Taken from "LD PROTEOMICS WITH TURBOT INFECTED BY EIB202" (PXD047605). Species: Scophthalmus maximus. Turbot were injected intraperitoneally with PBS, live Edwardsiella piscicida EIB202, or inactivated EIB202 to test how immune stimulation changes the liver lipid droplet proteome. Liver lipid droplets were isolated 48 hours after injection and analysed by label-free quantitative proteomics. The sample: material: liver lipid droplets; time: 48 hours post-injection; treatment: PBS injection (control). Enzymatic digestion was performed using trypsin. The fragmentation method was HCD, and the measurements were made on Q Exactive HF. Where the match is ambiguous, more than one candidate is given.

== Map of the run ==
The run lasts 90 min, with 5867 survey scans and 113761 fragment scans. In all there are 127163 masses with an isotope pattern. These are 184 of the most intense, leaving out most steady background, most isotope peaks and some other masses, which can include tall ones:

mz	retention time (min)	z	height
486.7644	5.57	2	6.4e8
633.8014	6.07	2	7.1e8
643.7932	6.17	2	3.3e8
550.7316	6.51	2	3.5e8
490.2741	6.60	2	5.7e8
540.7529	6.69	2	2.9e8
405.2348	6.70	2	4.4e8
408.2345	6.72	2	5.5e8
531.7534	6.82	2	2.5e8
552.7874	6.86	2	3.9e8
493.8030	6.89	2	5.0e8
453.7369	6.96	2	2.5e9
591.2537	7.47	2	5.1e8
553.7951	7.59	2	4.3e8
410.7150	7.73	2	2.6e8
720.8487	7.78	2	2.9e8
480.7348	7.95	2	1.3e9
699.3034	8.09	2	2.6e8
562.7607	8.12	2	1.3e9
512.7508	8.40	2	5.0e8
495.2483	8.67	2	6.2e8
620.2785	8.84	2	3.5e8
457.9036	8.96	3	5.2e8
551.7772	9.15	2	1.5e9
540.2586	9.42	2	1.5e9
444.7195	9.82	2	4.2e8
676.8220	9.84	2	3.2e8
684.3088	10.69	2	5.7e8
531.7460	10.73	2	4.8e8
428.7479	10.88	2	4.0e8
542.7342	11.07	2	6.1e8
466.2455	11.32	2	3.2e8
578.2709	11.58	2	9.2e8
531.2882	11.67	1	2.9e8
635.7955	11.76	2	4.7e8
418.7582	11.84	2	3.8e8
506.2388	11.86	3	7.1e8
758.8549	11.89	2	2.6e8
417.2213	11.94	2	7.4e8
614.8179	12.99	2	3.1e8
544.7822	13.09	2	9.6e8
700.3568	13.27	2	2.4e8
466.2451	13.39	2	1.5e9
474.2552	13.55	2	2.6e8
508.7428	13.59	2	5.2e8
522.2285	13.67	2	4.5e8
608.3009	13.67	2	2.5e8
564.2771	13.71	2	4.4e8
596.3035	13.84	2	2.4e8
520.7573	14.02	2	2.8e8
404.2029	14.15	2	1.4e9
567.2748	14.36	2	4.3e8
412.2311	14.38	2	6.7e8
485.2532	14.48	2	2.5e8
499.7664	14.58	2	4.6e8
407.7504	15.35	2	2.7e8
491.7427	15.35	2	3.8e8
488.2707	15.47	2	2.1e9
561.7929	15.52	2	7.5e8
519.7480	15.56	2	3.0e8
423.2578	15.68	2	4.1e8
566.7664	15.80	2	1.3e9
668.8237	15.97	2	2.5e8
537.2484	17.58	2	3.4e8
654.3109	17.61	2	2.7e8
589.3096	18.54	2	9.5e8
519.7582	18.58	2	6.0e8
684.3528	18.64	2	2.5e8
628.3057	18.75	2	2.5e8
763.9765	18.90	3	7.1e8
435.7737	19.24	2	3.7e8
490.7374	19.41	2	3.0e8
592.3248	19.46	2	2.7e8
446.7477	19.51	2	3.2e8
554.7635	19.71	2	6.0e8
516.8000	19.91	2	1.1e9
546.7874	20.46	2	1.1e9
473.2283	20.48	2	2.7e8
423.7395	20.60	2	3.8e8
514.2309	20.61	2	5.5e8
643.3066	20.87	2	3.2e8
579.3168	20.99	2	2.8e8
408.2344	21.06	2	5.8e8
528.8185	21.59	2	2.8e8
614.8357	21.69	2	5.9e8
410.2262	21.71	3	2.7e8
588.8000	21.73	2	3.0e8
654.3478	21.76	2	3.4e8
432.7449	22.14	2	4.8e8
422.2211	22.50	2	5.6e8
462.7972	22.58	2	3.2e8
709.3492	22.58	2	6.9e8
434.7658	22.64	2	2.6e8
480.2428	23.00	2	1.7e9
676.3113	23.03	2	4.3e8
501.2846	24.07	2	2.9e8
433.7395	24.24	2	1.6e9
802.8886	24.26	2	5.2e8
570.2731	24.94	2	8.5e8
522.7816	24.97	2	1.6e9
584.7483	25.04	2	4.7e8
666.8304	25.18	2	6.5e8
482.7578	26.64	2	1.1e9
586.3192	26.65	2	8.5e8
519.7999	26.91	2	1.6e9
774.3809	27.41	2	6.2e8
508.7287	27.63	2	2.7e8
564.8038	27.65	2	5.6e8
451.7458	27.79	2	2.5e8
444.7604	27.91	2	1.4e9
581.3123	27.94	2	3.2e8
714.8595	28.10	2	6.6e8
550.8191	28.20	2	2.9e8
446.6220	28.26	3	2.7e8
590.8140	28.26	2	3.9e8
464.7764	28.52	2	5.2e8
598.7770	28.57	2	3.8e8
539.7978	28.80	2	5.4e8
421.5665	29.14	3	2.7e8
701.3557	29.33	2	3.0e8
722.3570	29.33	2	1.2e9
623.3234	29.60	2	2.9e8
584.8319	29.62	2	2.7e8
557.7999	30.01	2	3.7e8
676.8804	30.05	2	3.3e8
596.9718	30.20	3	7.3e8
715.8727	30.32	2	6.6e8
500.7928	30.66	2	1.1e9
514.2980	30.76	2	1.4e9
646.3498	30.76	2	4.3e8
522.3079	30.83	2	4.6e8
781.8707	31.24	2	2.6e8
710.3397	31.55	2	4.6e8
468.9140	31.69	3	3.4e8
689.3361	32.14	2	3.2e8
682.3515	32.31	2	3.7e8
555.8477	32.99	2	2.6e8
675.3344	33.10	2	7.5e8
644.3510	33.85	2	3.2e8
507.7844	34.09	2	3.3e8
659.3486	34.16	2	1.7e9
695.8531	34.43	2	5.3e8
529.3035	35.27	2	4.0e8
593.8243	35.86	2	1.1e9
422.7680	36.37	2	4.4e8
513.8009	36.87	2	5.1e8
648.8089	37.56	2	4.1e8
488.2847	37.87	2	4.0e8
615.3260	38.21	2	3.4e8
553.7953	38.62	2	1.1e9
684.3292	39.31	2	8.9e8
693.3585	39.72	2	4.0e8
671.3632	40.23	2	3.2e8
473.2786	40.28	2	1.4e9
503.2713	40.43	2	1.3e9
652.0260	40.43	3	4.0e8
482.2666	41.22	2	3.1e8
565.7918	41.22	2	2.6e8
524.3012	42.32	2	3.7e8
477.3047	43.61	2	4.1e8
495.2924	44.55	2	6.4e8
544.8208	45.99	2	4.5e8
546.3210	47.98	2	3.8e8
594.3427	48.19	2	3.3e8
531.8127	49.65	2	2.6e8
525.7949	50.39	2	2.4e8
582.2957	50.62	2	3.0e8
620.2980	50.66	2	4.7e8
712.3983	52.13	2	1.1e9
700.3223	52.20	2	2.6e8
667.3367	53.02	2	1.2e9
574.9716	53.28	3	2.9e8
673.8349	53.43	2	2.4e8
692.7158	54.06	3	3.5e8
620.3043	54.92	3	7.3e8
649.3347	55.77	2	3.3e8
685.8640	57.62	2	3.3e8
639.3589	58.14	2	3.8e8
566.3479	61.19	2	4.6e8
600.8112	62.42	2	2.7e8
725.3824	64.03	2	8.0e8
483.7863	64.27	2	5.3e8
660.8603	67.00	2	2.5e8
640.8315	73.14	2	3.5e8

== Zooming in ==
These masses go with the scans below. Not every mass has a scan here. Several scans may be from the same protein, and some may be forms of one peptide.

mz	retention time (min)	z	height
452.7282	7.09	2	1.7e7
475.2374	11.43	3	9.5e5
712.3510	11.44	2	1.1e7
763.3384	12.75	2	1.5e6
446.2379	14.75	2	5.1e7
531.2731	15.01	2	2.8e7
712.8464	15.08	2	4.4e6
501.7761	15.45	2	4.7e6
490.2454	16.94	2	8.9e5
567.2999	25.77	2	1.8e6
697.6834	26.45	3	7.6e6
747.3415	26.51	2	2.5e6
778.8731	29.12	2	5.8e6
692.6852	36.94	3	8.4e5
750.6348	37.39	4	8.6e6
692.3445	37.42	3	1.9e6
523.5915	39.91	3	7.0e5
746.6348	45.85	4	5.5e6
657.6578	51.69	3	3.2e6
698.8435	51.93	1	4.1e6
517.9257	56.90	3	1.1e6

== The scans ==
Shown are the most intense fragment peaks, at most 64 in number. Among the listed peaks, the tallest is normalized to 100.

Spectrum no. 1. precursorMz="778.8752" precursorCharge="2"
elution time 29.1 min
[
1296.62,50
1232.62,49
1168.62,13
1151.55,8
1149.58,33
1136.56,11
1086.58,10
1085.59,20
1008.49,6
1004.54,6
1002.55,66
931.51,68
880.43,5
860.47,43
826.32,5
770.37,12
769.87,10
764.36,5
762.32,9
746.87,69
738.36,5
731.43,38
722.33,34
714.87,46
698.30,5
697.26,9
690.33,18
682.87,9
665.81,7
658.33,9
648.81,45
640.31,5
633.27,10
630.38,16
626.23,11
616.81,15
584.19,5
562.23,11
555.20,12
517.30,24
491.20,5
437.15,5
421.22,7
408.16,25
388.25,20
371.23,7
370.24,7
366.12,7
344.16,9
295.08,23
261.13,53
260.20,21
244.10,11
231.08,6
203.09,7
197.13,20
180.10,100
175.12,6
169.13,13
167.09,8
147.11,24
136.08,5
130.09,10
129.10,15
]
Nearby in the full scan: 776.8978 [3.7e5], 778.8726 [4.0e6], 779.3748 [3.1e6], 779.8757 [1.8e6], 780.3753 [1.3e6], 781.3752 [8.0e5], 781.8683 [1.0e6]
Fragment ions:
y1 +K 147.11
y2 +L 260.20
y3 +Q 388.25
y4 +E 517.30
y5 +L 630.38
y6 +T 731.43
y7 +E 860.47
y8 +A 931.51
y9 +A 1002.55
y11 +MM[+31.9898] 1296.62
y11++ 648.81
y12++ +M[+15.9949] 722.33
b2 +LM[+15.9949] 261.13
b4 +MM[+31.9898] 555.20
b5 +A 626.23
b7 +AE 826.32
y1-H2O 129.10
y1-NH3 130.09
y3-H2O 370.24
y3-NH3 371.23
y12-CH4SO++ 690.33
b2-CH4SO 197.13
b5-CH4SO 562.23
b6-CH4SO 633.27
b7-CH4SO 762.32
p-CH4SO++ 746.87
p-H2O++ 769.87
internal-MM[+31.9898] 295.08
internal-MM[+31.9898]AA 437.15
p-H2O++ M+1 770.37
Ranked matches:
* LM[+15.9949]MM[+31.9898]AAETLEQLK (prob. 0.75)
* LM[+15.9949]M[+31.9898]MAAETLEQLK (prob. 0.15)
The peaks do not settle the modification site.
From: Putative desmoplakin (SMAX5B_006357, A0A2U9BJ22)

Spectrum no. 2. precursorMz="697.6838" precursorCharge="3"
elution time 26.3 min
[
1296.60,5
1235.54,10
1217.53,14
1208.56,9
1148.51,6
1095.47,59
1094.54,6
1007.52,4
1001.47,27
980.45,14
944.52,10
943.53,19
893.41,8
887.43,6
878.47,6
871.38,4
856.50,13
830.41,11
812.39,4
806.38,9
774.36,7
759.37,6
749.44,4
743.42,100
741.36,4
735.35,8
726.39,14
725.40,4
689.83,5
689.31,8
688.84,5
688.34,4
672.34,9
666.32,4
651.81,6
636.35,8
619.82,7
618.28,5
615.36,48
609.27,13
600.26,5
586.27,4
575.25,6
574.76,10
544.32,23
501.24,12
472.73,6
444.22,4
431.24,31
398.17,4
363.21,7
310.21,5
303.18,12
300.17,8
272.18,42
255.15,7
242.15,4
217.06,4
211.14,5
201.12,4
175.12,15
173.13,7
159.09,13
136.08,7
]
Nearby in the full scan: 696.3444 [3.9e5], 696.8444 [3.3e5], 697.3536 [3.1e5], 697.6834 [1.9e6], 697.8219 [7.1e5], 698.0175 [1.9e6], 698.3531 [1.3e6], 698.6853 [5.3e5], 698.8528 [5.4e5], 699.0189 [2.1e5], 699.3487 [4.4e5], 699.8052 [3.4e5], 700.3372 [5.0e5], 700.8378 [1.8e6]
Fragment ions:
y1 +R 175.12
y2 +Q 303.18
y3 +Q 431.24
y4 +I 544.32
y5 +A 615.36
y6 +Q 743.42
y7 +I 856.50
y8 +S 943.53
b2 +LP 211.14
b3 +V 310.21
b7 672.34
b8 +S 759.37
b9 +A 830.41
b10 +G 887.43
b12 +GG 1001.47
b13 +M[+15.9949] 1148.51
b14 +S 1235.54
y6-NH3 726.39
b8-H2O 741.36
b9-H2O 812.39
b14-H2O 1217.53
internal-SI-CO 173.13
internal-SI 201.12
internal-IQ 242.15
Ranked matches:
* LPVSM[+15.9949]GASAGGGM[+15.9949]SIQAIQQR (prob. 0.95)
* PLVSM[+15.9949]GASAGGGM[+15.9949]SIQAIQQR (prob. 0.05)
These differ by one swap of neighbours.
From: Putative desmoplakin (SMAX5B_006357, A0A2U9BJ22)

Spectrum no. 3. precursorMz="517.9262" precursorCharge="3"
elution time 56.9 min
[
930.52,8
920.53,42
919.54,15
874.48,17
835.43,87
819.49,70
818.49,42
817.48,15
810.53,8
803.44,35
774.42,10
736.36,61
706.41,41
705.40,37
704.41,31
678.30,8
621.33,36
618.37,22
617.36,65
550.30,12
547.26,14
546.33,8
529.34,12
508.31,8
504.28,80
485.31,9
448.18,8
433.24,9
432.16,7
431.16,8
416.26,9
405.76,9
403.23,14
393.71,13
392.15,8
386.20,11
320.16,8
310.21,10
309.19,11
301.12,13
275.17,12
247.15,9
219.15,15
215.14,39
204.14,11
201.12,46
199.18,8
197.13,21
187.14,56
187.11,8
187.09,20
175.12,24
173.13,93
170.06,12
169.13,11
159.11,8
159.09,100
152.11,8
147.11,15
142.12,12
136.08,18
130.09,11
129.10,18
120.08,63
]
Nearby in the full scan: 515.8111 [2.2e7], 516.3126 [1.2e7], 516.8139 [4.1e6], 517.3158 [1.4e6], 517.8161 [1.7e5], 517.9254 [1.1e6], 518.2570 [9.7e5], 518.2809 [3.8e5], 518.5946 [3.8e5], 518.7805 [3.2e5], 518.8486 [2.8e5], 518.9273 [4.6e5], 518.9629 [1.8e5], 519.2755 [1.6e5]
Fragment ions:
y1 +K 147.11
y2 +Q 275.17
y3 +Q 403.23
y4 +T 504.28
y5 +I 617.36
y5++ 309.19
y6 +W 803.44
y7 +A 874.48
b2 +VF 247.15
b5 +NDA 547.26
b6 +M 678.30
y1-H2O 129.10
y1-NH3 130.09
y3-NH3 386.20
y6-NH3++ 393.71
a2 219.15
internal-NDA 301.12
internal-NDAM 432.16
internal-FNDA 448.18
F immonium 120.08
W immonium 159.09
Ranked matches:
* VFNDAMAWITQQK (prob. 0.99)
From: Putative desmoplakin (SMAX5B_006357, A0A2U9BJ22)

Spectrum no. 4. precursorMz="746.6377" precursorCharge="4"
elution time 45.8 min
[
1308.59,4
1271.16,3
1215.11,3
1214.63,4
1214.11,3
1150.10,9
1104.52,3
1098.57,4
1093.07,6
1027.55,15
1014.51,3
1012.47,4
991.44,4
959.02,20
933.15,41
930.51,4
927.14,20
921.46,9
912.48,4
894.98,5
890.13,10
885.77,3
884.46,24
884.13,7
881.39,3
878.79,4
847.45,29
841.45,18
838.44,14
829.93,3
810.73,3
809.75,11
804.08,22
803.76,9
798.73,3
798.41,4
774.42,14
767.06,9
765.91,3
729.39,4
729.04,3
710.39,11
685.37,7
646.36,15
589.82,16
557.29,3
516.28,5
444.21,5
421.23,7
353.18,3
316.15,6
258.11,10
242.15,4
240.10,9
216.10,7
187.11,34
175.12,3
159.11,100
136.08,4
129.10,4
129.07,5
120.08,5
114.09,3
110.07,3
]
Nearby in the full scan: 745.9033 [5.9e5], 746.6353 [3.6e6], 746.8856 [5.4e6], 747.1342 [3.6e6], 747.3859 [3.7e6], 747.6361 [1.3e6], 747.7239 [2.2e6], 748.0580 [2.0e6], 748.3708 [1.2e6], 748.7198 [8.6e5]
Fragment ions:
y1 +R 175.12
y9++ 516.28
y10++ +F 589.82
y11++ +L 646.36
y12++ +Q 710.39
y13++ +Q 774.42
y14++ +Q 838.44
y15++ +I 894.98
y16++ +A 930.51
y17++ +G 959.02
y18++ +H 1027.55
y18+++ 685.37
y19++ +M 1093.07
y19+++ 729.04
y20++ +N 1150.10
y20+++ 767.06
y21++ +Q 1214.11
y21+++ 809.75
y22+++ +L 847.45
y23+++ +Q 890.13
y24+++ +E 933.15
b2 +SV 187.11
b3 +E 316.15
b4 +Q 444.21
b5 +L 557.29
y13-NH3++ 765.91
y14-NH3++ 829.93
a2 159.11
internal-GA 129.07
internal-EQ-H2O 240.10
internal-QL 242.15
internal-EQ 258.11
H immonium 110.07
F immonium 120.08
Ranked matches:
* SVEQLQNMHGAIQQQLFSSTTLRPNR (prob. 0.99)
From: Putative desmoplakin (SMAX5B_006357, A0A2U9BJ22)

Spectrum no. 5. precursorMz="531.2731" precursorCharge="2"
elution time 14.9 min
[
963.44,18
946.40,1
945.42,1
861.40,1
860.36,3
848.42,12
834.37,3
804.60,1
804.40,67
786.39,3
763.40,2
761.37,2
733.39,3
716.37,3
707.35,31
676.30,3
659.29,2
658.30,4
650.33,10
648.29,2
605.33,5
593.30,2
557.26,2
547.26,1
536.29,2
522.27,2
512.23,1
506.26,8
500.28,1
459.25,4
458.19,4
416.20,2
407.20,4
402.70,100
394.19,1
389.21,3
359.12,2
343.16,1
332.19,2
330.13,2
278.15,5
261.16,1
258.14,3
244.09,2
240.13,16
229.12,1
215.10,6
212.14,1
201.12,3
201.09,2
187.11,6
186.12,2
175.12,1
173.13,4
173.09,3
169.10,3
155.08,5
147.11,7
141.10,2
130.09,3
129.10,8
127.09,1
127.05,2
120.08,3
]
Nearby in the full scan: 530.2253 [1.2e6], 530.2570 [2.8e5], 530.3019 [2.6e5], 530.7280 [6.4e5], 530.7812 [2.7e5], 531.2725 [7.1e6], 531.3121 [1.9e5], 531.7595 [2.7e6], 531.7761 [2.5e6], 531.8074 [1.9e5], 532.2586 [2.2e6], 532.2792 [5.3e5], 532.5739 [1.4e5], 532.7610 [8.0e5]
Fragment ions:
y1 +K 147.11
y3 +GQ 332.19
y4 +G 389.21
y5 +F 536.29
y6 +G 593.30
y7 +G 650.33
y8 +G 707.35
y9 +P 804.40
y9++ 402.70
y10++ +L 459.25
b3 +GSL 258.14
y1-H2O 129.10
y1-NH3 130.09
y9-NH3++ 394.19
b2-H2O 127.05
b3-H2O 240.13
p-H2O++ 522.27
internal-PG-CO 127.09
internal-PG 155.08
internal-SL-CO 173.13
internal-SL 201.12
internal-PGGGF 416.20
F immonium 120.08
Ranked matches:
* GSLPGGGFGGQK (prob. 0.99)
From: Putative desmoplakin (SMAX5B_006357, A0A2U9BJ22)

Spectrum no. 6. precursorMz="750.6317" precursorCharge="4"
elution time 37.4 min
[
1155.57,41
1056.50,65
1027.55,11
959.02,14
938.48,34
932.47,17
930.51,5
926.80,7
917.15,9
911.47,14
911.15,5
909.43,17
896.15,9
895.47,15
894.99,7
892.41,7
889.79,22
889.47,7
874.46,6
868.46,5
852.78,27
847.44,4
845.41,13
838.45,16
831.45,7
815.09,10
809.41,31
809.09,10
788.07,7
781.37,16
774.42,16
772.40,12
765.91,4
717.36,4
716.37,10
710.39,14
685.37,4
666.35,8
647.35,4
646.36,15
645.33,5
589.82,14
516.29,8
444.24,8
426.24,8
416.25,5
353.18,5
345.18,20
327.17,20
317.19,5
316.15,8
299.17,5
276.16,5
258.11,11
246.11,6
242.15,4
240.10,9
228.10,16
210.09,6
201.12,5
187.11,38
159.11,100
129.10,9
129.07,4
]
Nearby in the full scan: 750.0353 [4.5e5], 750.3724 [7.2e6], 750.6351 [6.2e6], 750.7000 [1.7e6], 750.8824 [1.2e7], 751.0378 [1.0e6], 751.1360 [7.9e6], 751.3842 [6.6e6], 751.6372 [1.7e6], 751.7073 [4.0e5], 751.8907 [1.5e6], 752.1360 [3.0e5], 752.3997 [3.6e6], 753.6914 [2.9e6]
Against scan 4, the neutral mass is about 15.98 Da heavier. The peaks in common include scan 4's y12++, y13++, y14++, y15++, y16++, y17++, y18++ and y18+++. Shifted by that mass, divided by the ion's charge: scan 4's y20+++ to 772.40, y21+++ to 815.09, y22+++ to 852.78, y23+++ to 895.47, y24+++ to 938.48.
Fragment ions:
y9++ 516.29
y10++ +F 589.82
y11++ +L 646.36
y12++ +Q 710.39
y13++ +Q 774.42
y14++ +Q 838.45
y15++ +I 894.99
y16++ +A 930.51
y17++ +G 959.02
y18++ +H 1027.55
y18+++ 685.37
y20+++ +NM[+15.9949] 772.40
y21+++ +Q 815.09
y22+++ +L 852.78
y23+++ +Q 895.47
y24+++ +E 938.48
b2 +SV 187.11
b3 +E 316.15
y13-NH3++ 765.91
a2 159.11
internal-GA 129.07
internal-EQ-H2O 240.10
internal-QL 242.15
internal-EQ 258.11
Ranked matches:
* SVEQLQNM[+15.9949]HGAIQQQLFSSTTLRPNR (prob. 0.99)
From: Putative desmoplakin (SMAX5B_006357, A0A2U9BJ22)
Probable co-eluting peptide: GSTVVFQDGSFVEK/2 at m/z 750.37, with b3 246.11, y2 276.16, b4 345.18, y6 666.35, y7 781.37, y8 909.43, y9 1056.50, y10 1155.57

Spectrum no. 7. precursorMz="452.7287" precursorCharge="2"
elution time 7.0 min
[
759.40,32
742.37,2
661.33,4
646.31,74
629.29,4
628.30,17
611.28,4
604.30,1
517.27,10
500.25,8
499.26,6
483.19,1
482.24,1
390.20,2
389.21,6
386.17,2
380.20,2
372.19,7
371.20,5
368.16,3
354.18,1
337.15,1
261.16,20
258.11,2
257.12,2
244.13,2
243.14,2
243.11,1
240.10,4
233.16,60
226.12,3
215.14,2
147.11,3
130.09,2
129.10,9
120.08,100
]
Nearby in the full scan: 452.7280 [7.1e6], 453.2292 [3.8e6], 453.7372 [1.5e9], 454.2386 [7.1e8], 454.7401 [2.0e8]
Fragment ions:
y5 517.27
y6 +S 604.30
y7 +G 661.33
b3 +GSV 244.13
y5-H2O 499.26
y5-NH3 500.25
y8-H2O 742.37
y8-NH3++ 372.19
b3-H2O 226.12
Ranked matches:
* GSVGSLDGGR (prob. 0.90)
From: Putative desmoplakin (SMAX5B_006357, A0A2U9BJ22)

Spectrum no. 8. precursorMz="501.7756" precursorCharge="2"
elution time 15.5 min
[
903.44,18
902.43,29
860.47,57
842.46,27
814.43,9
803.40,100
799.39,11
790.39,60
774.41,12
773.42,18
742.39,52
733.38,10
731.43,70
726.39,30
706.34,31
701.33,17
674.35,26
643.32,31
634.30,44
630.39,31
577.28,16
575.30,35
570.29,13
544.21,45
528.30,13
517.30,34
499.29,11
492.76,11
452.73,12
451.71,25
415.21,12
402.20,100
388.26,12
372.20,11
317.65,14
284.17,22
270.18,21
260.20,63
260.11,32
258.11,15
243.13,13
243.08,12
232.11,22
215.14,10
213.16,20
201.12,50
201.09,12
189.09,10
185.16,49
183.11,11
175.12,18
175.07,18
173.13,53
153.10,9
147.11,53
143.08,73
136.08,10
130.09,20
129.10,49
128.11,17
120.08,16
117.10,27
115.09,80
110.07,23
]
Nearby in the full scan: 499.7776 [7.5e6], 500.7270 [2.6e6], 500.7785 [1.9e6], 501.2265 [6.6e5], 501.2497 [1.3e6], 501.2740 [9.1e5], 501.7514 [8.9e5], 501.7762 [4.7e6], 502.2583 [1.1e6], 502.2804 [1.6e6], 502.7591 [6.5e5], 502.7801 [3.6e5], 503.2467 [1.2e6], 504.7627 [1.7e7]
Fragment ions:
y1 +K 147.11
y2 +L 260.20
y3 +Q 388.26
y4 +E 517.30
y5 +L 630.39
y6 +T 731.43
y7 +E 860.47
b2 +AA 143.08
y1-H2O 129.10
y1-NH3 130.09
y4-H2O 499.29
y7-H2O 842.46
a2 115.09
Ranked matches:
* AAETLEQLK (prob. 0.99)
From: Putative desmoplakin (SMAX5B_006357, A0A2U9BJ22)

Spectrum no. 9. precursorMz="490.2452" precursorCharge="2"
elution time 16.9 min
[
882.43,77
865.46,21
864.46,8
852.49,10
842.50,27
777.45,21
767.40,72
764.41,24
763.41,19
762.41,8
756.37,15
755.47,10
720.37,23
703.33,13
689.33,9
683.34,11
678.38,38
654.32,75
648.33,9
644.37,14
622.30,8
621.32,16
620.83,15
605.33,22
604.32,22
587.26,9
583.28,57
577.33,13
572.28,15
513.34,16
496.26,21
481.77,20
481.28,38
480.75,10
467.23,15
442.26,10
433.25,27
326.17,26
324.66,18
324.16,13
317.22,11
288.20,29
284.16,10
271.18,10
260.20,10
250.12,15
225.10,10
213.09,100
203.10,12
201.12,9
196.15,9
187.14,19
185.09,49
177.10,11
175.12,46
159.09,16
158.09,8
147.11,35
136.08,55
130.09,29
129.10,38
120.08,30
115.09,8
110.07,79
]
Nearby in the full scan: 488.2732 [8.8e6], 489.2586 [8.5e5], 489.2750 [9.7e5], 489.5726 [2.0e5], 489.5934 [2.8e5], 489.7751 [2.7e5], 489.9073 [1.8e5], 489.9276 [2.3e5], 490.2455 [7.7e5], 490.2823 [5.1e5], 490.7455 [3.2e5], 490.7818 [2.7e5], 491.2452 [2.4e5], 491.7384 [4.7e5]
Fragment ions:
y1 +R 175.12
y4 +SSF 496.26
y5 +S 583.28
y6 +A 654.32
y7 +L 767.40
y8 +D 882.43
b2 +PD 213.09
b3 +L 326.17
y1-NH3 158.09
a2 185.09
F immonium 120.08
Ranked matches:
* PDLASSSFR (prob. 0.99)
From: Putative desmoplakin (SMAX5B_006357, A0A2U9BJ22)

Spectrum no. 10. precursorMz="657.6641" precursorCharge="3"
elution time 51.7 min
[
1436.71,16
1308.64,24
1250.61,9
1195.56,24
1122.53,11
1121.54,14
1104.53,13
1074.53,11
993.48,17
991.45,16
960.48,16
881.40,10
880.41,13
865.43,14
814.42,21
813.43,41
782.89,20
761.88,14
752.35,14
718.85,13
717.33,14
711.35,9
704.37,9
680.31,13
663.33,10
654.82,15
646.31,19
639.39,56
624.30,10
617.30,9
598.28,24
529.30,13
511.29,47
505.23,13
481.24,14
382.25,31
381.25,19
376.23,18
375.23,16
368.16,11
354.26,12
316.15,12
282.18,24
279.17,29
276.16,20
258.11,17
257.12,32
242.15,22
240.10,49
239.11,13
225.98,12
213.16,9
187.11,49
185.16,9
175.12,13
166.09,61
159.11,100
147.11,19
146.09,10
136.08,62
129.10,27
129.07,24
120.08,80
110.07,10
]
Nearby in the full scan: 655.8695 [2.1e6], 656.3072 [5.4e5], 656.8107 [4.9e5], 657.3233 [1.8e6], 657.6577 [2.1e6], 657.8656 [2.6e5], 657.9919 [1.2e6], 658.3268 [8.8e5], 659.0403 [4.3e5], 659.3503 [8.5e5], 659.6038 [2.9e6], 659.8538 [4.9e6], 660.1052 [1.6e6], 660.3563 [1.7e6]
Fragment ions:
y1 +F 166.09
y2 +L 279.17
b2 +SV 187.11
b3 +E 316.15
b11 1195.56
b11++ 598.28
b12 +I 1308.64
b12++ 654.82
b13 +Q 1436.71
b13++ 718.85
b14++ +Q 782.89
a2 159.11
internal-GAI 242.15
H immonium 110.07
F immonium 120.08
Ranked matches:
* SVEQLQNMHGAIQQQLF (prob. 0.99)
From: Putative desmoplakin (SMAX5B_006357, A0A2U9BJ22)

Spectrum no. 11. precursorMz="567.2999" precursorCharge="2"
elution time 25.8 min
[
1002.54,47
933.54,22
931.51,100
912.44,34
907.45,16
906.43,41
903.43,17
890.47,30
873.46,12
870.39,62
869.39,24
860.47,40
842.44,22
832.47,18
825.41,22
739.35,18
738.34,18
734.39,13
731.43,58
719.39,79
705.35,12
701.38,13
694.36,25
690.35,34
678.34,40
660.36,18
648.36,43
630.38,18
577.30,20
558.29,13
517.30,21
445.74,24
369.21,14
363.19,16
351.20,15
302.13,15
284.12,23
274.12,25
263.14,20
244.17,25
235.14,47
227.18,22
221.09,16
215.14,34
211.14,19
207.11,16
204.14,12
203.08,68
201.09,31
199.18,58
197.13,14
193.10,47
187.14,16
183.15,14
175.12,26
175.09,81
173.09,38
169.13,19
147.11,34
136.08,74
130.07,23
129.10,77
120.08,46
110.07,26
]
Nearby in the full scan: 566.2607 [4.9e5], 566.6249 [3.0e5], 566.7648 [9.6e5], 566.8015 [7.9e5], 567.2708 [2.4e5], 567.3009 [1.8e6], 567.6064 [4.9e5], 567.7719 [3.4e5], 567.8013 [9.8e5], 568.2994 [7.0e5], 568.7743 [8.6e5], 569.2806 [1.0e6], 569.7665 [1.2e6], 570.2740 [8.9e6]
Compared with scan 8, this peptide measures about 131.05 Da heavier. Shared peaks include scan 8's y1, y4, y5, y6 and y7.
Fragment ions:
y1 +K 147.11
y4 +EQL 517.30
y5 +L 630.38
y6 +T 731.43
y7 +E 860.47
y8 +A 931.51
y9 +A 1002.54
b2 +MA 203.08
b3 +A 274.12
y1-H2O 129.10
a2 175.09
p-H2O++ 558.29
internal-AET-H2O 284.12
internal-AET 302.13
Ranked matches:
* MAAETLEQLK (prob. 0.99)
From: Putative desmoplakin (SMAX5B_006357, A0A2U9BJ22)

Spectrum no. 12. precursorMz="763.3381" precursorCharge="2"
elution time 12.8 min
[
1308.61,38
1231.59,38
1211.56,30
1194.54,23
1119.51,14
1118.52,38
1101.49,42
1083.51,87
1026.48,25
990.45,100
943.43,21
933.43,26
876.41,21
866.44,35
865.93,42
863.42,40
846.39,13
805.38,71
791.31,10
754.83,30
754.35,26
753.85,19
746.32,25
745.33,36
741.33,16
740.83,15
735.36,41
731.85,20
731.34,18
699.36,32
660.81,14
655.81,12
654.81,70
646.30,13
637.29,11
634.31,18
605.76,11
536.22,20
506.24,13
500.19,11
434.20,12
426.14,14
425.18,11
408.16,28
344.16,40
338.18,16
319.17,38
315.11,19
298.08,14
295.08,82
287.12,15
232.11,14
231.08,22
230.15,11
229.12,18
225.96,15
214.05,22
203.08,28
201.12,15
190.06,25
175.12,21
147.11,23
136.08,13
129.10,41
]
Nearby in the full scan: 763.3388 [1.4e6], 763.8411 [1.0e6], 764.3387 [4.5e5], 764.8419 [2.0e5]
Fragment ions:
y1 +K 147.11
y4 +ETE 506.24
y5 +M 637.29
y7 +PA 805.38
y8 +A 876.41
y9 +G 933.43
y10 +G 990.45
y11 +Q 1118.52
y12 +L 1231.59
b2 +M[+15.9949]M[+15.9949] 295.08
b3 +L 408.16
b4 +Q 536.22
y1-H2O 129.10
y11-NH3 1101.49
b2-CH4SO 231.08
b3-CH4SO 344.16
p-CH4SO++ 731.34
p-H2O++ 754.35
p-NH3++ 754.83
p-CH4SO++ M+1 731.85
Ranked matches:
* M[+15.9949]M[+15.9949]LQGGAPAMETEK (prob. 0.99)
From: Putative desmoplakin (SMAX5B_006357, A0A2U9BJ22)

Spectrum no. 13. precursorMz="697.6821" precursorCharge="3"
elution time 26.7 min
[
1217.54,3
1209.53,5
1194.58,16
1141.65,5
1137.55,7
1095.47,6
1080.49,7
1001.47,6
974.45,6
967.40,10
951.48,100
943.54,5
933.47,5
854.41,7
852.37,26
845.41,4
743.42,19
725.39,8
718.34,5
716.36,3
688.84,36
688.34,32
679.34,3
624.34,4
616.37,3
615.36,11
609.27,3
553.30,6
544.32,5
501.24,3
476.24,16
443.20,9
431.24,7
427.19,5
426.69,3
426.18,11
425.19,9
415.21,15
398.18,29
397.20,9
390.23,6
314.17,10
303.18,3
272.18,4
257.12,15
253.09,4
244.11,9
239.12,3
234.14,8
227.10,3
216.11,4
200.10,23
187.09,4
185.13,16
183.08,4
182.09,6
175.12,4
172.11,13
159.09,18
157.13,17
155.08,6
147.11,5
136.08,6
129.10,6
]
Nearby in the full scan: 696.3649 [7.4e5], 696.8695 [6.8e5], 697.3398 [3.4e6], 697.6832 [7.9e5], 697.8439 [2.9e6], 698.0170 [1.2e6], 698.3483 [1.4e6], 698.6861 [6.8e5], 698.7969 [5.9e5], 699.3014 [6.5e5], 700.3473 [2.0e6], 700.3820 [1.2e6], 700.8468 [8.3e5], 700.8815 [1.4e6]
Same precursor as scan 2 and at about the same time. Shared peaks include that scan's b12, y1, y2, y3, y4, y5, y6 and y8.
Fragment ions:
y1 +R 175.12
y2 +Q 303.18
y3 +Q 431.24
y4 +I 544.32
y5 +A 615.36
y6 +Q 743.42
y8 +SI 943.54
b12 1001.47
b14-H2O 1217.54
Ranked matches:
* LPVSM[+15.9949]GASAGGGM[+15.9949]SIQAIQQR (prob. 0.90)
From: Putative desmoplakin (SMAX5B_006357, A0A2U9BJ22)
Probable co-eluting peptide: QAGWPETAYGVSK/2 at m/z 697.34, with y1 147.11, b2 200.10, y2 234.14, b3 257.12, y4 390.23, b4 443.20, y5 553.30, y6 624.34, y7 725.39, y9 951.48, y11 1194.58

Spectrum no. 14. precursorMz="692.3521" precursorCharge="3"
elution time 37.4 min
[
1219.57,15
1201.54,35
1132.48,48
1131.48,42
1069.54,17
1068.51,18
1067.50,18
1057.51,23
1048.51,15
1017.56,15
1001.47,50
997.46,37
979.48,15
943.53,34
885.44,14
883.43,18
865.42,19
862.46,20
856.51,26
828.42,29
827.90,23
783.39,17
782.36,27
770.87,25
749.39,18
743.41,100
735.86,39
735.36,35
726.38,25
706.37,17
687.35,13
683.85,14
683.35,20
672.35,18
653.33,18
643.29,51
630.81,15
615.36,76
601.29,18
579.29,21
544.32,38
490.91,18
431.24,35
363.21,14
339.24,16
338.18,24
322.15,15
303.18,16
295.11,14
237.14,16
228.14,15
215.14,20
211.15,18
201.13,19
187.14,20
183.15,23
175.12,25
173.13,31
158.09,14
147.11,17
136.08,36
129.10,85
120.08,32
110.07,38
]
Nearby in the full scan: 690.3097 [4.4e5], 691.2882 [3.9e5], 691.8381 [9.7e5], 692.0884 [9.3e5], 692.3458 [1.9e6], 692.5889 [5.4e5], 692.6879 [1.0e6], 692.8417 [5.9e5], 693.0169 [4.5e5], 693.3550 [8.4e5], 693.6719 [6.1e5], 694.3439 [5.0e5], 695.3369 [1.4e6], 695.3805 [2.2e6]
Against scan 13, this peptide measures about 15.99 Da lighter. The peaks in common include scan 13's b12, y1, y2, y3, y4, y5, y6 and y8.
Fragment ions:
y1 +R 175.12
y2 +Q 303.18
y3 +Q 431.24
y4 +I 544.32
y5 +A 615.36
y6 +Q 743.41
y7 +I 856.51
y8 +S 943.53
y18++ 883.43
b2 +LP 211.15
b6 601.29
b7 +A 672.35
b12 1001.47
b14 +MS 1219.57
y1-NH3 158.09
y6-NH3 726.38
b14-H2O 1201.54
a2 183.15
Ranked matches:
* LPVSM[+15.9949]GASAGGGMSIQAIQQR (prob. 0.95)
* LPVSMGASAGGGM[+15.9949]SIQAIQQR (prob. 0.05)
The peaks do not settle the modification site.
From: Putative desmoplakin (SMAX5B_006357, A0A2U9BJ22)

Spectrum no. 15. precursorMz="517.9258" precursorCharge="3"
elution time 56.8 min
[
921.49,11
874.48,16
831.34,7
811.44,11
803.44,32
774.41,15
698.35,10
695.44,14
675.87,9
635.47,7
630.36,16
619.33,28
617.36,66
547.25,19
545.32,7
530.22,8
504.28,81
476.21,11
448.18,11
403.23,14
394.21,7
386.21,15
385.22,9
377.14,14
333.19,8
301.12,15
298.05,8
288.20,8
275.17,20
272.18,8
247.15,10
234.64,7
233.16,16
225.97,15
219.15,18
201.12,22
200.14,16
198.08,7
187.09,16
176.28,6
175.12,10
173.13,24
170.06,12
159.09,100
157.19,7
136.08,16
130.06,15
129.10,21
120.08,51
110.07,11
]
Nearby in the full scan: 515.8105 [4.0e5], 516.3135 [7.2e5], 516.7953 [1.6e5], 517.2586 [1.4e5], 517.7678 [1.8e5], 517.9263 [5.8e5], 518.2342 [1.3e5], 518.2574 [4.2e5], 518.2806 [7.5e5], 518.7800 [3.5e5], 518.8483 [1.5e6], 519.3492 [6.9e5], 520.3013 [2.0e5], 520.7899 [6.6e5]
Same precursor as scan 3 and at about the same time. Recurring here: that scan's b2, b5, y2, y3, y4, y5, y6 and y7.
Fragment ions:
y2 +QK 275.17
y3 +Q 403.23
y4 +T 504.28
y5 +I 617.36
y6 +W 803.44
y7 +A 874.48
b2 +VF 247.15
b4 +ND 476.21
b5 +A 547.25
y1-H2O 129.10
y3-H2O 385.22
y3-NH3 386.21
b5-NH3 530.22
a2 219.15
a3 333.19
internal-NDA 301.12
internal-FND 377.14
internal-FNDA 448.18
F immonium 120.08
W immonium 159.09
Ranked matches:
* VFNDAMAWITQQK (prob. 0.99)
From: Putative desmoplakin (SMAX5B_006357, A0A2U9BJ22)

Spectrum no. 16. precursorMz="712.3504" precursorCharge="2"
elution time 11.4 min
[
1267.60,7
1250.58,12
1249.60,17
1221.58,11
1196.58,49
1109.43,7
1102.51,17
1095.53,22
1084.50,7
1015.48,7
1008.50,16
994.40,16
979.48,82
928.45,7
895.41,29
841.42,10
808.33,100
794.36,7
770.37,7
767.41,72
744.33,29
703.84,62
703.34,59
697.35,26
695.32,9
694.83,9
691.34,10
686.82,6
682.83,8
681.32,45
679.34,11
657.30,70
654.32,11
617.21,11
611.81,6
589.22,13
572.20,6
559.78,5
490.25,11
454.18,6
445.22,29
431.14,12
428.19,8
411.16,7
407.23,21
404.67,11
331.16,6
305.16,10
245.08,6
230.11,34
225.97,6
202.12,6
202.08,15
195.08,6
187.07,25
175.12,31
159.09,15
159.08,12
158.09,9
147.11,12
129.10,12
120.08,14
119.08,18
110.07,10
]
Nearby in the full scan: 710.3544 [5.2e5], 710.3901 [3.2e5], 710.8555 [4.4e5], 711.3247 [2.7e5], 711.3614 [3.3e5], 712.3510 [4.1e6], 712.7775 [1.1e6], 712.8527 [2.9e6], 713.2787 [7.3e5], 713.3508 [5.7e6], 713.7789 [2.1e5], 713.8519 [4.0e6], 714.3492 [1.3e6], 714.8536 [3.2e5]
Against scan 9, the neutral mass is about 444.21 Da heavier. Recurring here: that scan's y1, y6 and y7. Shifted by that mass: scan 9's b2 to 657.30 (b6 here), b3 to 770.37 (b7 here).
Fragment ions:
y1 +R 175.12
y6 654.32
y7 +L 767.41
y9 +PD 979.48
y9++ 490.25
y11++ +SR 611.81
b2 +SN 202.08
b4 +SR 445.22
b6 +PD 657.30
b7 +L 770.37
b8 +A 841.42
b9 +S 928.45
b10 +S 1015.48
b11 +S 1102.51
b12 +F 1249.60
y1-NH3 158.09
y2-NH3 305.16
y10-NH3++ 559.78
b4-NH3 428.19
b11-H2O 1084.50
a12 1221.58
p-H2O++ 703.34
p-NH3++ 703.84
internal-AS 159.08
F immonium 120.08
Ranked matches:
* SNSRPDLASSSFR (prob. 0.99)
From: Putative desmoplakin (SMAX5B_006357, A0A2U9BJ22)
Probable co-eluting peptide: TQTSITDNSAPYK/2 at m/z 713.35, with y1 147.11, b2 230.11, b3 331.16, y3 407.23, y6 679.34, y8 895.41, y9 1008.50, y10 1095.53, y11 1196.58

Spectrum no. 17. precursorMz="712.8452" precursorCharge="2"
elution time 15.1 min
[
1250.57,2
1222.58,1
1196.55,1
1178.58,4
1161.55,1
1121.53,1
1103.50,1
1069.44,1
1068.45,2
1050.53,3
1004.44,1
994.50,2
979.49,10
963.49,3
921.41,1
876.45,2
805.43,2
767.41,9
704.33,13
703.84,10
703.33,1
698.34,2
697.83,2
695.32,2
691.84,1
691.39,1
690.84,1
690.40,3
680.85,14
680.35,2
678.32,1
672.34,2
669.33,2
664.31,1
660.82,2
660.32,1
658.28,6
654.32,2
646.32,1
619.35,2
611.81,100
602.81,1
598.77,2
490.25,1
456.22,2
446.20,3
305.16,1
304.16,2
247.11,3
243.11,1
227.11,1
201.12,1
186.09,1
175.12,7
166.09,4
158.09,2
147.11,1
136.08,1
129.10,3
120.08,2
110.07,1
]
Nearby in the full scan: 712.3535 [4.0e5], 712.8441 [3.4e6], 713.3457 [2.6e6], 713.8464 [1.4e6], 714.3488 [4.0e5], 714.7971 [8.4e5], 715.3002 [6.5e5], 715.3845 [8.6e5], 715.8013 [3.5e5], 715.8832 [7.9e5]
Against scan 16, the neutral mass is about 0.99 Da heavier. Recurring here: that scan's y1, y6, y7, y9, y9++ and y11++. Shifted by that mass: scan 16's b4 to 446.20, b6 to 658.28, b11 to 1103.50, b12 to 1250.57.
Fragment ions:
y1 +R 175.12
y6 654.32
y7 +L 767.41
y9 +PD 979.49
y9++ 490.25
y11++ +SR 611.81
y12++ +N[+0.9840] 669.33
b4 446.20
b6 +PD 658.28
b11 1103.50
b12 +F 1250.57
y1-NH3 158.09
y2-NH3 305.16
y11-H2O++ 602.81
y12-H2O++ 660.32
y12-NH3++ 660.82
p-H2O++ 703.84
p-NH3++ 704.33
internal-N[+0.9840]SRP 456.22
F immonium 120.08
Ranked matches:
* SN[+0.9840]SRPDLASSSFR (prob. 0.99)
From: Putative desmoplakin (SMAX5B_006357, A0A2U9BJ22)

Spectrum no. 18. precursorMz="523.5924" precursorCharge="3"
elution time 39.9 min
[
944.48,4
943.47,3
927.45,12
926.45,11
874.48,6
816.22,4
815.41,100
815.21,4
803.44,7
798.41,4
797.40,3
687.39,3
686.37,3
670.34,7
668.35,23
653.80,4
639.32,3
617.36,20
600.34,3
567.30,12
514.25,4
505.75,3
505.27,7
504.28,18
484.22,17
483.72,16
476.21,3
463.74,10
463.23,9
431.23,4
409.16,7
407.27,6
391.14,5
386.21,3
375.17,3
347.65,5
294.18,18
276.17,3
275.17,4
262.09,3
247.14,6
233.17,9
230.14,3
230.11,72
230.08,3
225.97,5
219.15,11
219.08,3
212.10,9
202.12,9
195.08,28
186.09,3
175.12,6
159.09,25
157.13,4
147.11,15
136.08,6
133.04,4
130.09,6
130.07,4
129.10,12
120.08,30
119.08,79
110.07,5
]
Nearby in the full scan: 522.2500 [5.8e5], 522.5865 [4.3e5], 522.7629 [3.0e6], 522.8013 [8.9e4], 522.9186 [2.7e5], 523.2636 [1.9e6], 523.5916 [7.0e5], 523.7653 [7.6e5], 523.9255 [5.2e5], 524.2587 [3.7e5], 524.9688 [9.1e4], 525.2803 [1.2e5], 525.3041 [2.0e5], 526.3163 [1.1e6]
Fragment ions:
y1 +K 147.11
y2 +Q 275.17
y3++ +Q 202.12
y4 +T 504.28
y5 +I 617.36
y6 +W 803.44
y7 +A 874.48
b2 +VF 247.14
b4 +ND 476.21
y1-H2O 129.10
y1-NH3 130.09
y3-NH3 386.21
y5-NH3 600.34
a2 219.15
F immonium 120.08
W immonium 159.09
Ranked matches:
* VFNDAM[+15.9949]AWITQQK isolated at M+1 (prob. 0.99)
From: Putative desmoplakin (SMAX5B_006357, A0A2U9BJ22)

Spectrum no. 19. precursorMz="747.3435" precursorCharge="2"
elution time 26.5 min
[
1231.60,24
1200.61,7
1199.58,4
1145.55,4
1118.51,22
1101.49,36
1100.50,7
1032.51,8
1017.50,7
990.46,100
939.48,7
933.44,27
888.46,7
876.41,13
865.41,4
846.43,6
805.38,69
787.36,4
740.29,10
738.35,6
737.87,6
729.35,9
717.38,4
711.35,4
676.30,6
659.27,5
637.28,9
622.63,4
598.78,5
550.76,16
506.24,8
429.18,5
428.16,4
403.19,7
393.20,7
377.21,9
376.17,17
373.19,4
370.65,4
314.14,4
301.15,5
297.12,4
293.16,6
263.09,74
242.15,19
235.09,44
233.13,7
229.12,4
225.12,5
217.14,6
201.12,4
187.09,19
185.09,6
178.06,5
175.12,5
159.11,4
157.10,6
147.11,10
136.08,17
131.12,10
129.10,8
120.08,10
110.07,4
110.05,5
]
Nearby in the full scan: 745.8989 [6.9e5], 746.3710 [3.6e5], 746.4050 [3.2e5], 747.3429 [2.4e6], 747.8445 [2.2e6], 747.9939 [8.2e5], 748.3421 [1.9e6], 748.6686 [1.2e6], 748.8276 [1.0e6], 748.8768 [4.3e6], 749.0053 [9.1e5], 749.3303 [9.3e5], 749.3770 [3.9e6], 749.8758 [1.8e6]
Relative to scan 12, this peptide measures about 31.99 Da lighter. Recurring here: that scan's y4, y5, y7, y8, y9, y10, y11 and y12. Shifted by that mass: scan 12's b2 to 263.09, b3 to 376.17.
Fragment ions:
y1 +K 147.11
y3 +TE 377.21
y4 +E 506.24
y5 +M 637.28
y7 +PA 805.38
y7++ 403.19
y8 +A 876.41
y9 +G 933.44
y10 +G 990.46
y11 +Q 1118.51
y12 +L 1231.60
b2 +MM 263.09
b3 +L 376.17
y1-H2O 129.10
y7-H2O 787.36
y11-H2O 1100.50
y11-NH3 1101.49
y11-H2O++ 550.76
a2 235.09
internal-LQ 242.15
internal-QGGA 314.14
internal-MLQ 373.19
internal-PAMETE 659.27
Ranked matches:
* MMLQGGAPAMETEK (prob. 0.99)
From: Putative desmoplakin (SMAX5B_006357, A0A2U9BJ22)

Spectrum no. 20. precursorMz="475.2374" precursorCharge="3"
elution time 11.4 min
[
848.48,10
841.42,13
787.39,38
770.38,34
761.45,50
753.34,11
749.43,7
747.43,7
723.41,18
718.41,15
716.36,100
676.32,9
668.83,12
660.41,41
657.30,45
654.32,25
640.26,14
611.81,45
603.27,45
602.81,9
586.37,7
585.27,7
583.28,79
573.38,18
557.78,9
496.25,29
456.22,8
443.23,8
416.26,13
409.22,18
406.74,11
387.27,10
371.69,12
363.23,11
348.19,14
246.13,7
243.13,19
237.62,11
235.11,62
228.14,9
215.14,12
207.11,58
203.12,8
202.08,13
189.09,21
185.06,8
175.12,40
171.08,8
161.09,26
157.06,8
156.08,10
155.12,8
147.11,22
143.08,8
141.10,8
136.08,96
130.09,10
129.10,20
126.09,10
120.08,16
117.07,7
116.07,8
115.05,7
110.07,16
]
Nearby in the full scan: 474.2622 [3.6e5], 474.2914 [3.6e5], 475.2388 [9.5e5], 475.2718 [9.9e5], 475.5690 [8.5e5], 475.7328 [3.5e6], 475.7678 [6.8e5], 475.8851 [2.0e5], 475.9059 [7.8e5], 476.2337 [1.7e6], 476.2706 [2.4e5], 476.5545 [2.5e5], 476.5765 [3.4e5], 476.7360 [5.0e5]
Same neutral mass as scan 16, at another charge and at about the same time. The peaks in common include scan 16's b2, b6, b7, b8, y1, y6 and y11++.
Fragment ions:
y1 +R 175.12
y3 +SF 409.22
y4 +S 496.25
y5 +S 583.28
y6 +A 654.32
y11++ 611.81
y12++ +N 668.83
b2 +SN 202.08
b6 657.30
b7 +L 770.38
b8 +A 841.42
y11-H2O++ 602.81
b2-NH3 185.06
b6-NH3 640.26
internal-SRPD 456.22
F immonium 120.08
Ranked matches:
* SNSRPDLASSSFR (prob. 0.99)
From: Putative desmoplakin (SMAX5B_006357, A0A2U9BJ22)
Probable co-eluting peptide: TSTSSVVLR/2 at m/z 475.27, with b2 189.09, y3 387.27, y5 573.38, y7 761.45, y8 848.48

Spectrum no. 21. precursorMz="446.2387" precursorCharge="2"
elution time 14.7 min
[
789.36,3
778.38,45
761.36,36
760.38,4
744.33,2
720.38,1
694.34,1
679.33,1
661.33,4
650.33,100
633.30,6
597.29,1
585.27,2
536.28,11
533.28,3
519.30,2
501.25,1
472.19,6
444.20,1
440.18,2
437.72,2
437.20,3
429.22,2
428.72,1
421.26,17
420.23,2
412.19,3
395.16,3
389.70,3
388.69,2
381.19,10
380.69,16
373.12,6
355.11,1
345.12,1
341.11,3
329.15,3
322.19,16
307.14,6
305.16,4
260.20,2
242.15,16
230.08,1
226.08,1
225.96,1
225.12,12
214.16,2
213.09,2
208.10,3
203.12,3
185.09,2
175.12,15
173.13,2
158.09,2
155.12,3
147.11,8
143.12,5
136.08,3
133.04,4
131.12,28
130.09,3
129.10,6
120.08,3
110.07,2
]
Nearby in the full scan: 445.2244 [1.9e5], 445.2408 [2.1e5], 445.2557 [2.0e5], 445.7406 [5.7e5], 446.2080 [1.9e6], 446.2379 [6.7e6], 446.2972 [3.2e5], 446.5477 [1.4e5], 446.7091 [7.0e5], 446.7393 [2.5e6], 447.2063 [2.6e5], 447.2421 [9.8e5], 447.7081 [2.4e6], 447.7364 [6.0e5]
Fragment ions:
y1 +R 175.12
y2 +F 322.19
y3 +V 421.26
y4 +D 536.28
y5 +N 650.33
y6 +Q 778.38
y6++ 389.70
b2 +IQ 242.15
y1-NH3 158.09
y2-NH3 305.16
y5-NH3 633.30
y6-H2O 760.38
y6-NH3 761.36
y6-H2O++ 380.69
b2-NH3 225.12
a2 214.16
internal-ND 230.08
internal-NDV 329.15
F immonium 120.08
Ranked matches:
* IQNDVFR (prob. 0.98)
From: Putative desmoplakin (SMAX5B_006357, A0A2U9BJ22)

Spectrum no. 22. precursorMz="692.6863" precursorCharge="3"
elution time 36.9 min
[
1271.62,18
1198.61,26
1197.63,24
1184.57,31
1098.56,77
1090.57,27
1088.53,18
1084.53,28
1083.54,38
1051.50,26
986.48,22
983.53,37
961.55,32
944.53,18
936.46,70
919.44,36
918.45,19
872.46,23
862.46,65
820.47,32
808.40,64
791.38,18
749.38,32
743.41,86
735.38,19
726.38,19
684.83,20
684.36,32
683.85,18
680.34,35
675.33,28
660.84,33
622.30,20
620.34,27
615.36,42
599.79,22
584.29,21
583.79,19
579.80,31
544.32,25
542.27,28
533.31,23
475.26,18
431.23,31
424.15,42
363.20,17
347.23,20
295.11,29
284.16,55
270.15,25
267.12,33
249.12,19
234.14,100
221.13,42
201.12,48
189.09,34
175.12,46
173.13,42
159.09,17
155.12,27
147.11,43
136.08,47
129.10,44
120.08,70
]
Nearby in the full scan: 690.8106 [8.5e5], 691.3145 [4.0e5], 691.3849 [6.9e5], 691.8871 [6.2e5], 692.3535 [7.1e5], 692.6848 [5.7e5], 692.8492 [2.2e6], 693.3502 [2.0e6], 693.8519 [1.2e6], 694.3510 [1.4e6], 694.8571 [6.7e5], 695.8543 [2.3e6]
Fragment ions:
y1 +R 175.12
y3 +QQ 431.23
y4 +I 544.32
y5 +A 615.36
y6 +Q 743.41
y9 +M[+15.9949]SI 1090.57
y6-NH3 726.38
y12-CH4SO 1197.63
Ranked matches:
* LPVSMGASAGGGM[+15.9949]SIQAIQQR isolated at M+1 (prob. 0.75)
* LPVSM[+15.9949]GASAGGGMSIQAIQQR isolated at M+1 (prob. 0.15)
The peaks do not settle the modification site.
From: Putative desmoplakin (SMAX5B_006357, A0A2U9BJ22)

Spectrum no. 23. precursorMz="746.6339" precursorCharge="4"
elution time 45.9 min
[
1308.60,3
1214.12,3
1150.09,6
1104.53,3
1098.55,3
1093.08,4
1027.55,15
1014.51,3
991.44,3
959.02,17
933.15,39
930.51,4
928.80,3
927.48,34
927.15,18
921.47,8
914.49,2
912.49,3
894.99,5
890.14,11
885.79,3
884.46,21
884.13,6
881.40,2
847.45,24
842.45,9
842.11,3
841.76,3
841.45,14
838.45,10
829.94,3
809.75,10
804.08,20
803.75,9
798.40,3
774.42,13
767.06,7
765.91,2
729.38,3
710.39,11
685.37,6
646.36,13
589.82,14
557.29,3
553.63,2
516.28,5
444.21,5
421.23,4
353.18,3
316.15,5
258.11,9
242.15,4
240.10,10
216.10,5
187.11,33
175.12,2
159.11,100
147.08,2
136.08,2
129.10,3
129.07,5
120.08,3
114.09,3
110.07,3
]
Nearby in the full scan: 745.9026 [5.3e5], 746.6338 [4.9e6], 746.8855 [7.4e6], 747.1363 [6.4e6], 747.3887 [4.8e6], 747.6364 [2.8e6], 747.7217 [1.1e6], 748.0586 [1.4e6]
The same precursor as scan 4 and at about the same time. The peaks in common include scan 4's y19++, y20++, y20+++, y21++, y21+++, y22+++, y23+++ and y24+++.
Fragment ions:
y1 +R 175.12
y9++ 516.28
y10++ +F 589.82
y11++ +L 646.36
y12++ +Q 710.39
y13++ +Q 774.42
y14++ +Q 838.45
y15++ +I 894.99
y16++ +A 930.51
y17++ +G 959.02
y18++ +H 1027.55
y18+++ 685.37
y19++ +M 1093.08
y20++ +N 1150.09
y20+++ 767.06
y21++ +Q 1214.12
y21+++ 809.75
y22+++ +L 847.45
y23+++ +Q 890.14
y24+++ +E 933.15
b2 +SV 187.11
b3 +E 316.15
b4 +Q 444.21
b5 +L 557.29
y13-NH3++ 765.91
y14-NH3++ 829.94
a2 159.11
internal-GA 129.07
internal-EQ-H2O 240.10
internal-QL 242.15
internal-EQ 258.11
H immonium 110.07
F immonium 120.08
Ranked matches:
* SVEQLQNMHGAIQQQLFSSTTLRPNR (prob. 0.99)
From: Putative desmoplakin (SMAX5B_006357, A0A2U9BJ22)
Probable co-eluting peptide: SQLTGTINVEVDAAPQQNLNK/3 at m/z 747.39, with b2 216.10, y7 841.45, y8 912.49, b9 914.49, y10 1098.55

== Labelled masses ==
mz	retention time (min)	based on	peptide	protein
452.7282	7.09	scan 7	GSVGSLDGGR	Putative desmoplakin (A0A2U9BJ22)
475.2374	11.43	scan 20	SNSRPDLASSSFR	Putative desmoplakin (A0A2U9BJ22)
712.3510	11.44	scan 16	SNSRPDLASSSFR	Putative desmoplakin (A0A2U9BJ22)
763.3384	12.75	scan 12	M[+15.9949]M[+15.9949]LQGGAPAMETEK	Putative desmoplakin (A0A2U9BJ22)
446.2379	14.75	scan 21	IQNDVFR	Putative desmoplakin (A0A2U9BJ22)
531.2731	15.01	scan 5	GSLPGGGFGGQK	Putative desmoplakin (A0A2U9BJ22)
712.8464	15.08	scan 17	SN[+0.9840]SRPDLASSSFR	Putative desmoplakin (A0A2U9BJ22)
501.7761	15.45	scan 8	AAETLEQLK	Putative desmoplakin (A0A2U9BJ22)
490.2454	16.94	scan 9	PDLASSSFR	Putative desmoplakin (A0A2U9BJ22)
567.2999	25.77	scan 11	MAAETLEQLK	Putative desmoplakin (A0A2U9BJ22)
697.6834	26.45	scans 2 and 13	LPVSM[+15.9949]GASAGGGM[+15.9949]SIQAIQQR	Putative desmoplakin (A0A2U9BJ22)
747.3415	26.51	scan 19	MMLQGGAPAMETEK	Putative desmoplakin (A0A2U9BJ22)
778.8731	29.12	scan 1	LM[+15.9949]MM[+31.9898]AAETLEQLK (site uncertain)	Putative desmoplakin (A0A2U9BJ22)
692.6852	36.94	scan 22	LPVSMGASAGGGM[+15.9949]SIQAIQQR isolated at M+1 (site uncertain)	Putative desmoplakin (A0A2U9BJ22)
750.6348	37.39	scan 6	SVEQLQNM[+15.9949]HGAIQQQLFSSTTLRPNR	Putative desmoplakin (A0A2U9BJ22)
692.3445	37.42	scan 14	LPVSM[+15.9949]GASAGGGMSIQAIQQR (site uncertain)	Putative desmoplakin (A0A2U9BJ22)
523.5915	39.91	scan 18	VFNDAM[+15.9949]AWITQQK isolated at M+1	Putative desmoplakin (A0A2U9BJ22)
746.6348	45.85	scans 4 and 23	SVEQLQNMHGAIQQQLFSSTTLRPNR	Putative desmoplakin (A0A2U9BJ22)
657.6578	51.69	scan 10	SVEQLQNMHGAIQQQLF	Putative desmoplakin (A0A2U9BJ22)
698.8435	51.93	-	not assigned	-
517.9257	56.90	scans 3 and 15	VFNDAMAWITQQK	Putative desmoplakin (A0A2U9BJ22)

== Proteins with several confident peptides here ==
- Scans 1, 2, 3, 4, 5, 6, 7, 8, 9, 10, 11, 12, 13, 14, 15, 16, 17, 18, 19, 20, 21, 22 and 23: 13 peptides of Putative desmoplakin (SMAX5B_006357, A0A2U9BJ22). These scans cover residues 5-17, 47-79, 96-122 and 133-188 of its 2662 residues.